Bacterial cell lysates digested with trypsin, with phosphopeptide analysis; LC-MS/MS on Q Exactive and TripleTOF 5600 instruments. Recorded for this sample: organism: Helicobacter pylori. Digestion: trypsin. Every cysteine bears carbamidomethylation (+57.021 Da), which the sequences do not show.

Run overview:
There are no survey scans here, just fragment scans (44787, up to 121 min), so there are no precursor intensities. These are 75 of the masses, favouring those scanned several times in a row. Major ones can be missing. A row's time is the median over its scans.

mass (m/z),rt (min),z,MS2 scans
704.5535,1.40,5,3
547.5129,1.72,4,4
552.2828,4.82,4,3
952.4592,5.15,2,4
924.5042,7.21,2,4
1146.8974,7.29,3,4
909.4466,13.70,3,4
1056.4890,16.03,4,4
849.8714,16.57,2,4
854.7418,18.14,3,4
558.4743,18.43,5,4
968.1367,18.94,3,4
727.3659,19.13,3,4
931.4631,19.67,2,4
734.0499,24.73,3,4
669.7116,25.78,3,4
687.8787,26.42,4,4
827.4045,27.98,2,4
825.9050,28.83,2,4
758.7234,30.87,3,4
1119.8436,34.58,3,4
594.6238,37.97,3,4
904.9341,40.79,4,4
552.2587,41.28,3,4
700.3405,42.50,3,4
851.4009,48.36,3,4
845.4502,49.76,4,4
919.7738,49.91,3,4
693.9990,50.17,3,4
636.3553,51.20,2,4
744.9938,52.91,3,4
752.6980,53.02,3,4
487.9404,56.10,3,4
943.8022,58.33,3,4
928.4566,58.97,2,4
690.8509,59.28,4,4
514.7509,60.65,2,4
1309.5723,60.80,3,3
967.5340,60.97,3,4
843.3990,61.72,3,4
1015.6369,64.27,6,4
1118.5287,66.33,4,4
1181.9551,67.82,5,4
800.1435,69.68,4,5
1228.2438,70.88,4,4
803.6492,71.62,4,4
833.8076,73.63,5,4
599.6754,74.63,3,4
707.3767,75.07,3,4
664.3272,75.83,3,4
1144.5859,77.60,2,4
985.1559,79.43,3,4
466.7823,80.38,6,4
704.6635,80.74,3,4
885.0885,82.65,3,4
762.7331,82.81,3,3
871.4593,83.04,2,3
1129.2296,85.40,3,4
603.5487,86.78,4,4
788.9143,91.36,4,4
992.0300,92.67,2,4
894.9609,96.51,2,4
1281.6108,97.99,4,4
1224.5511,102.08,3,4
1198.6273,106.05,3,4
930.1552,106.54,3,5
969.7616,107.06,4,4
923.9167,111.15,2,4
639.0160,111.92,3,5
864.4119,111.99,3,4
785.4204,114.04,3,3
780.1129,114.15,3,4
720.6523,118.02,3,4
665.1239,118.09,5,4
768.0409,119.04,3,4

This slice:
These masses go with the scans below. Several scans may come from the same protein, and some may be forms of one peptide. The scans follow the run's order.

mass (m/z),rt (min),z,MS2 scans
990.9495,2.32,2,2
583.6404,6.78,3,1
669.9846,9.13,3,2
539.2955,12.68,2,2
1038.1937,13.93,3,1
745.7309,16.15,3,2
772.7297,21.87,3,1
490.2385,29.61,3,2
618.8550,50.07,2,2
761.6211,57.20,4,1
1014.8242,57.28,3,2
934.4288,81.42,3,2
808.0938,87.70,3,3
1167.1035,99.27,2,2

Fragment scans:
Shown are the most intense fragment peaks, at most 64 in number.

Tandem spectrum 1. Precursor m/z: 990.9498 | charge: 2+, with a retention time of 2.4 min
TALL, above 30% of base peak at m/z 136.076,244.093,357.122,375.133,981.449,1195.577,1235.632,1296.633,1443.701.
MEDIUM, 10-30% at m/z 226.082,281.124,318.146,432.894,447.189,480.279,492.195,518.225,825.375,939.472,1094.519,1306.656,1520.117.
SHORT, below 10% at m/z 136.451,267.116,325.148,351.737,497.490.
Labelled peaks: 480.28: y4 | 981.45: y8 | 1094.52: y9 +I | 1195.58: y10 +T | 1296.63: y11 +T | 1443.70: y12 +F | 244.09: b2 +EN | 375.13: b3 +M | 226.08: b2-H2O | 357.12: b3-H2O | 136.08: Y immonium
Interpretation: ENMYFTTIDEQEYGIK, probability 0.99

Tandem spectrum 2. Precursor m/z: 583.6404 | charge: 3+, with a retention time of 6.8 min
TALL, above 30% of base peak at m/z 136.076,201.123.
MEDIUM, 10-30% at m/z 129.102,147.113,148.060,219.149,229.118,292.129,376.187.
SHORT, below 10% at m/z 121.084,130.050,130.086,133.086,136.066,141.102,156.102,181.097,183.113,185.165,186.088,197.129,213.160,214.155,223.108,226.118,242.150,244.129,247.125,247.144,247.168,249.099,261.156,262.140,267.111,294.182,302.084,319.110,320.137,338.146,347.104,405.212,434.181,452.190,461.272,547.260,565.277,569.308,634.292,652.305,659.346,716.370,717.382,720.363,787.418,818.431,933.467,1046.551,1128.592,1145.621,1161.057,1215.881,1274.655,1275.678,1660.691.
Labelled peaks: 147.11: y1 +K | 261.16: y2 +N | 461.27: y4 +SL | 818.43: y7 +KND | 933.47: y8 +D | 1046.55: y9 +L | 1145.62: y10 +V | 1274.66: y11 +E | 229.12: b2 +DI | 376.19: b3 +F | 129.10: y1-H2O | 130.09: y1-NH3 | 244.13: y2-NH3 | 1128.59: y10-NH3 | 201.12: a2 | 185.17: internal VL-CO | 213.16: internal VL | 219.15: internal FV-CO | 247.14: internal FV
Interpretation: DIFVEVLDKNDSLNK, probability 0.99

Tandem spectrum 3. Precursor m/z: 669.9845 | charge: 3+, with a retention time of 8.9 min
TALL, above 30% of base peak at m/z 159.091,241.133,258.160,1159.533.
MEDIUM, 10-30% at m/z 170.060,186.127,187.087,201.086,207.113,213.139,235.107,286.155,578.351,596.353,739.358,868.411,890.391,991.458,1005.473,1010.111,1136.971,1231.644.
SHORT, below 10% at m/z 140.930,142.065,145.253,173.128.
Labelled peaks: 739.36: y6 | 868.41: y7 +E | 1005.47: y8 +H | 1159.53: y10 +PG | 286.16: b2 +WV | 258.16: a2 | 201.09: internal EA | 207.11: internal SF-CO | 235.11: internal SF | 159.09: W immonium
Interpretation: WVSFIDTPGHEAFSQMR, probability 0.90

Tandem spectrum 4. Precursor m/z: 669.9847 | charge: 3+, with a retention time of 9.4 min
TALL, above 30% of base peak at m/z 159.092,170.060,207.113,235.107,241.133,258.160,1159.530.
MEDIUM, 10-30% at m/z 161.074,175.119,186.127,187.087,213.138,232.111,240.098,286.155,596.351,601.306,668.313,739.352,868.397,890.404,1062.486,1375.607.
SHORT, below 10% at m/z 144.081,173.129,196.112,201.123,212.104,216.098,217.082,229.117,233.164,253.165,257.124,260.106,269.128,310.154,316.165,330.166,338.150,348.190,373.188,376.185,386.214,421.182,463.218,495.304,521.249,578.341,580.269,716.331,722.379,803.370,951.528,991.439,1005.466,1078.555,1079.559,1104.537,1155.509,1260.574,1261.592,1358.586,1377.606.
The same precursor as scan 3. Shared peaks include that scan's b2, y6, y7, y8 and y10.
Labelled peaks: 175.12: y1 +R | 521.25: y4 +SQM | 668.31: y5 +F | 739.35: y6 +A | 868.40: y7 +E | 1005.47: y8 +H | 1062.49: y9 +G | 1159.53: y10 +P | 580.27: y10^2 | 1260.57: y11 +T | 1375.61: y12 +D | 286.16: b2 +WV | 373.19: b3 +S | 1358.59: y12-NH3 | 258.16: a2 | 201.12: internal ID-CO | 207.11: internal SF-CO | 216.10: internal SQ | 217.08: internal DT | 229.12: internal ID | 232.11: internal QM-CO | 235.11: internal SF | 260.11: internal QM | 330.17: internal IDT | 348.19: internal SFI | 376.19: internal FID | 421.18: internal PGHE | 463.22: internal SFID | 159.09: W immonium
Interpretation: WVSFIDTPGHEAFSQMR, probability 0.99

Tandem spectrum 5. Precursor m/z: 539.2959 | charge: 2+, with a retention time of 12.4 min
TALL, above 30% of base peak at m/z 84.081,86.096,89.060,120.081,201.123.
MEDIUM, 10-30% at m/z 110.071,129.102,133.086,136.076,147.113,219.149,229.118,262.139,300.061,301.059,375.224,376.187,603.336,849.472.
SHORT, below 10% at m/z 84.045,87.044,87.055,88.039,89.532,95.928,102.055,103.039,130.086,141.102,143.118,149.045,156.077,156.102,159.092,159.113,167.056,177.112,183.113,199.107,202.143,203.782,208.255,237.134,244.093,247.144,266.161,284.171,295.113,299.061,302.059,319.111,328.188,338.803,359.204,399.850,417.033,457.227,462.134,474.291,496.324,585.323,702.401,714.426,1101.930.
Relative to scan 2, this peptide measures about 671.32 Da lighter. The peaks in common include scan 2's b2, b3 and y1. Shifted by that mass: scan 2's y8 to 262.14 (y2 here), y9 to 375.22 (y3 here), y10 to 474.29 (y4 here), y11 to 603.34 (y5 here).
Labelled peaks: 147.11: y1 +K | 262.14: y2 +D | 375.22: y3 +L | 474.29: y4 +V | 603.34: y5 +E | 702.40: y6 +V | 849.47: y7 +F | 229.12: b2 +DI | 376.19: b3 +F | 129.10: y1-H2O | 130.09: y1-NH3 | 585.32: y5-H2O | 88.04: a1 | 201.12: a2 | 219.15: internal FV-CO | 247.14: internal FV | 328.19: internal VEV | 457.23: internal EVLD | 84.05: E-H2O immonium | 84.08: K-NH3 immonium | 86.10: L/I immonium | 102.06: E immonium | 120.08: F immonium
Interpretation: DIFVEVLDK, probability 0.99

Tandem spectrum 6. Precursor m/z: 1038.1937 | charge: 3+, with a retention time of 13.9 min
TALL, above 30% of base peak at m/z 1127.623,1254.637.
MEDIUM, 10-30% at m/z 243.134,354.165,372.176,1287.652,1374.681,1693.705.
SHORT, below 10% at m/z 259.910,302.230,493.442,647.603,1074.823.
Labelled peaks: 1374.68: y12 | 1254.64: b21^2 | 354.17: internal EEL-H2O | 372.18: internal EEL
Interpretation: LTDFKQYPIDM(+15.99)KELLGIEIDEELDTK, probability 0.60

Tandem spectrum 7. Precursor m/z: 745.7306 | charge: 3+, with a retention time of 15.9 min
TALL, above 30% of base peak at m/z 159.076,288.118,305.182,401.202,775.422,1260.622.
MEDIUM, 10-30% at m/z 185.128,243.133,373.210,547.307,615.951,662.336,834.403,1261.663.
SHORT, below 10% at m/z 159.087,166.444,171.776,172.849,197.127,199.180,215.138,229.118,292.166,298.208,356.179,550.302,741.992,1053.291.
Labelled peaks: 305.18: y3 +SAK | 547.31: y5 +LE | 662.34: y6 +D | 775.42: y7 +I | 1260.62: y11 | 159.08: b2 +SA | 288.12: b3 +E | 401.20: b4 +L | 373.21: a4 | 185.13: internal IA | 215.14: internal EL-CO | 229.12: internal ID | 243.13: internal EL | 292.17: internal YK
Interpretation: SAELIAVYKDEQIIDLESAK, probability 0.90

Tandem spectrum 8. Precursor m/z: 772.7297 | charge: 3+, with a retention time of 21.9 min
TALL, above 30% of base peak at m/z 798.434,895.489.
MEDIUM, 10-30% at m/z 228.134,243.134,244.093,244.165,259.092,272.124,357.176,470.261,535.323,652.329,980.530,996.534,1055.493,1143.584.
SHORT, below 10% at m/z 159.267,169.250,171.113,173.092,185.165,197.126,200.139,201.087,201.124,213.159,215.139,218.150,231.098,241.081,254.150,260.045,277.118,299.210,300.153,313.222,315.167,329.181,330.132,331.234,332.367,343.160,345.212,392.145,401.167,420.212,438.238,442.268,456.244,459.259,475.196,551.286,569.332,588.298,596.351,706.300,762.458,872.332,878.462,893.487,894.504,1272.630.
Labelled peaks: 244.17: y2 +PK | 345.21: y3 +T | 459.26: y4 +N | 588.30: y5 +E | 243.13: b2 +EI | 980.53: y9-H2O | 215.14: a2
Interpretation: EIEIVNTFENQTPLVENTPK as its M+1 isotope, probability 0.45

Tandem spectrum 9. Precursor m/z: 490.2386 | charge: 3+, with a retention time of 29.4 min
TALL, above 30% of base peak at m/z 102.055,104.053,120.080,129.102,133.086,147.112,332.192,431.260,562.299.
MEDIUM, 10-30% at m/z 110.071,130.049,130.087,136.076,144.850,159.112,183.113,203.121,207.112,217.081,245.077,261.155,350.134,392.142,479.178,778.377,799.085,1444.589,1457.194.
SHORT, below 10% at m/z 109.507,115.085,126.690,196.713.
Labelled peaks: 147.11: y1 +K | 261.16: y2 +N | 332.19: y3 +A | 431.26: y4 +V | 562.30: y5 +M | 129.10: y1-H2O | 130.09: y1-NH3 | 159.11: a2 | 217.08: internal SE | 245.08: internal DE | 350.13: internal SFD | 392.14: internal FDE | 479.18: internal SFDE | 102.06: E immonium | 104.05: M immonium | 120.08: F immonium
Interpretation: VSFDELSEMVANK, probability 0.99

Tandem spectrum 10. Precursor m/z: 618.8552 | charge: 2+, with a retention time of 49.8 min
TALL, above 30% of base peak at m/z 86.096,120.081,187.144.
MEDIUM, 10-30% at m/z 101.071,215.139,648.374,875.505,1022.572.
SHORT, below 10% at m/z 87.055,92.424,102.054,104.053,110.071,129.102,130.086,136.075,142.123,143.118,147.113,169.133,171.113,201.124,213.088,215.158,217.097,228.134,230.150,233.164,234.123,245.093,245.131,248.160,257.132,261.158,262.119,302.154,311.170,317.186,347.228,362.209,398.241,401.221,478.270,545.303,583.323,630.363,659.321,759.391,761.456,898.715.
Labelled peaks: 147.11: y1 +K | 248.16: y2 +T | 347.23: y3 +V | 478.27: y4 +M | 648.37: y6 +GL | 761.46: y7 +L | 875.51: y8 +N | 1022.57: y9 +F | 215.14: b2 +TL | 362.21: b3 +F | 129.10: y1-H2O | 130.09: y1-NH3 | 230.15: y2-H2O | 630.36: y6-H2O | 187.14: a2 | 143.12: internal LG-CO | 171.11: internal LG | 201.12: internal VT | 228.13: internal NL | 233.16: internal LF-CO | 234.12: internal FN-CO | 245.13: internal LM | 261.16: internal LF | 262.12: internal FN | 302.15: internal GLM | 398.24: internal NLGL | 401.22: internal GLMV | 86.10: L/I immonium | 87.06: N immonium | 104.05: M immonium | 120.08: F immonium
Interpretation: TLFNLGLMVTK, probability 0.99

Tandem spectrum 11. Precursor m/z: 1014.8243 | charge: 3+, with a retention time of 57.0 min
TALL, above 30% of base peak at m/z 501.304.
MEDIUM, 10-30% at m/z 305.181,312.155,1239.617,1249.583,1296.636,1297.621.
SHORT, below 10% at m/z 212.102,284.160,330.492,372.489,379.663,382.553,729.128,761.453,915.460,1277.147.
Labelled peaks: 305.18: y3 +SAK | 501.30: y5 +PV | 761.45: y7 +FI | 1239.62: y11 | 1296.64: y12 +G | 915.46: b8 | 1249.58: b11 +GYN | 212.10: internal NP | 284.16: internal PVS | 312.16: internal PVD
Interpretation: LKAECAELGYNPVDWGGEYEFIPVSAK, probability 0.90

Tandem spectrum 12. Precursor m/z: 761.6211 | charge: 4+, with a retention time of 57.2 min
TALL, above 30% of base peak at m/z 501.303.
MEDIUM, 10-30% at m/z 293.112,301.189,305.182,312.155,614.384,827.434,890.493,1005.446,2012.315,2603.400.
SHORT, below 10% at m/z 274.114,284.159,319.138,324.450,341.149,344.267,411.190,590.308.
Labelled peaks: 305.18: y3 +SAK | 501.30: y5 +PV | 614.38: y6 +I | 890.49: y8 +EF | 284.16: internal PVS | 293.11: internal EY | 312.16: internal PVD
Interpretation: LKAECAELGYNPVDWGGEYEFIPVSAK as its M+1 isotope, probability 0.60

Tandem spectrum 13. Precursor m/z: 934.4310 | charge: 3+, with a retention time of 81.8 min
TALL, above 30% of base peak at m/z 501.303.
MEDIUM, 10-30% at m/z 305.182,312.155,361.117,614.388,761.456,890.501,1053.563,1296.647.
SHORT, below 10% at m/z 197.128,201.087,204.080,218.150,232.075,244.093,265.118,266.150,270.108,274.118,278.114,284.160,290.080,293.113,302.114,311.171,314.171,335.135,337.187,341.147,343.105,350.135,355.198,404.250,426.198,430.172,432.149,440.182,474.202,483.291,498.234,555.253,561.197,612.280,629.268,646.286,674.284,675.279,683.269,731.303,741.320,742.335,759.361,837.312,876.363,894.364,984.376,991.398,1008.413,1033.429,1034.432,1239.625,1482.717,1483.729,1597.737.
Relative to scan 11, this peptide measures about 241.18 Da lighter. The peaks in common include that scan's y3, y5, y7, y11 and y12. Moved by the same mass: that scan's b8 to 674.28 (b6 here), b11 to 1008.41 (b9 here).
Labelled peaks: 218.15: y2 +AK | 305.18: y3 +S | 404.25: y4 +V | 501.30: y5 +P | 614.39: y6 +I | 761.46: y7 +F | 890.50: y8 +E | 1053.56: y9 +Y | 1239.63: y11 +GE | 1296.65: y12 +G | 1482.72: y13 +W | 201.09: b2 +AE | 361.12: b3 +C | 561.20: b5 +AE | 674.28: b6 +L | 731.30: b7 +G | 894.36: b8 +Y | 1008.41: b9 +N | 483.29: y5-H2O | 343.11: b3-H2O | 876.36: b8-H2O | 646.29: a6 | 197.13: internal PV | 204.08: internal CA-CO | 232.08: internal CA | 244.09: internal GGE | 265.12: internal EY-CO | 266.15: internal PVS-H2O | 274.12: internal DW-CO | 278.11: internal YN | 284.16: internal PVS | 290.08: internal EC | 293.11: internal EY | 302.11: internal DW | 311.17: internal NPV | 312.16: internal PVD | 314.17: internal AEL | 335.14: internal GYN | 350.14: internal GEY | 355.20: internal PVSA | 426.20: internal NPVD | 430.17: internal WGGE | 440.18: internal YEF | 474.20: internal CAEL | 498.23: internal PVDW | 555.25: internal PVDWG | 612.28: internal PVDWGG | 1483.73: y13 M+1
Interpretation: AECAELGYNPVDWGGEYEFIPVSAK, probability 0.99

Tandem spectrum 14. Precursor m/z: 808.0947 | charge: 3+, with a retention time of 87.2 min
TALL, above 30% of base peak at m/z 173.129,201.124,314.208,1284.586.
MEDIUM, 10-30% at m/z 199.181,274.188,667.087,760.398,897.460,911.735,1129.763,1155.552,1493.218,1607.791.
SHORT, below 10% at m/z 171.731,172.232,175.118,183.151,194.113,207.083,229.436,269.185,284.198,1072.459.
Labelled peaks: 175.12: y1 +R | 274.19: y2 +V | 760.40: y7 | 897.46: y8 +H | 1155.55: y10 +EE | 1284.59: y11 +E | 1607.79: y14 +PII | 201.12: b2 +SL | 314.21: b3 +L | 173.13: a2 | 284.20: internal LLG
Interpretation: SLLLGLMSPIIEEEHTGQAEVR, probability 0.55 / SILLGLMSPIIEEEHTGQAEVR, probability 0.35
I/L variants: identical fragment masses.

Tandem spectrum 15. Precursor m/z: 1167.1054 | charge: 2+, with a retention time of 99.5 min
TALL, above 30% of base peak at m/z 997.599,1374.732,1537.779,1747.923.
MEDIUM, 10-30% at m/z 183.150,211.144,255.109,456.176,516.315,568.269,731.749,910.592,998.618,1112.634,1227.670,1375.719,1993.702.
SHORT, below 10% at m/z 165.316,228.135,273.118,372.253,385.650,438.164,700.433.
Labelled peaks: 516.32: y4 | 700.43: y6 +AL | 997.60: y9 +SPL | 1112.63: y10 +D | 1227.67: y11 +D | 1374.73: y12 +F | 1537.78: y13 +Y | 1747.92: y15 +PI | 568.27: b6-H2O | 183.15: internal PI-CO | 211.14: internal PI | 228.14: internal LN | 255.11: internal NGT-H2O | 273.12: internal NGT
Interpretation: ALNGTEPIYFDDSPLALEVIR, probability 0.90

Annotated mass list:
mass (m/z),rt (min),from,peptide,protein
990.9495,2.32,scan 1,ENMYFTTIDEQEYGIK,thrS
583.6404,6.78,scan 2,DIFVEVLDKNDSLNK,thrS
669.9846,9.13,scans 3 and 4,WVSFIDTPGHEAFSQMR,infB
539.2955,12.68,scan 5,DIFVEVLDK,thrS
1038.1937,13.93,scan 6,LTDFKQYPIDM(+15.99)KELLGIEIDEELDTK (uncertain),"Transposase (A0A7Z6SQP5), if the peptide is right"
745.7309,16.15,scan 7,SAELIAVYKDEQIIDLESAK,thrS
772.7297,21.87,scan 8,EIEIVNTFENQTPLVENTPK as its M+1 isotope (only a guess),"infB, if the peptide is right"
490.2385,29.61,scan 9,VSFDELSEMVANK,infB
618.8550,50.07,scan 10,TLFNLGLMVTK,infB
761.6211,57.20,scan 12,LKAECAELGYNPVDWGGEYEFIPVSAK as its M+1 isotope (uncertain),"a variant or close relative of infB, if the peptide is right"
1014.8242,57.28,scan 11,LKAECAELGYNPVDWGGEYEFIPVSAK,a variant or close relative of infB
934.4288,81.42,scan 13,AECAELGYNPVDWGGEYEFIPVSAK,a variant or close relative of infB
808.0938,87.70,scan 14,SLLLGLMSPIIEEEHTGQAEVR (I or L uncertain),infB
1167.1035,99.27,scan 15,ALNGTEPIYFDDSPLALEVIR,thrS

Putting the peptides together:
- Scans 1, 2, 5, 7 and 15: 5 peptides of Threonine--tRNA ligase (thrS, P56071). These scans cover residues 2-21, 31-51, 291-306 and 541-555 of its 612 residues.
- Scans 3, 4, 9, 10, 11, 13 and 14: 6 peptides of Translation initiation factor IF-2 (infB, Q9ZM46) or of its close relatives. Scans 8 and 12 may belong here too.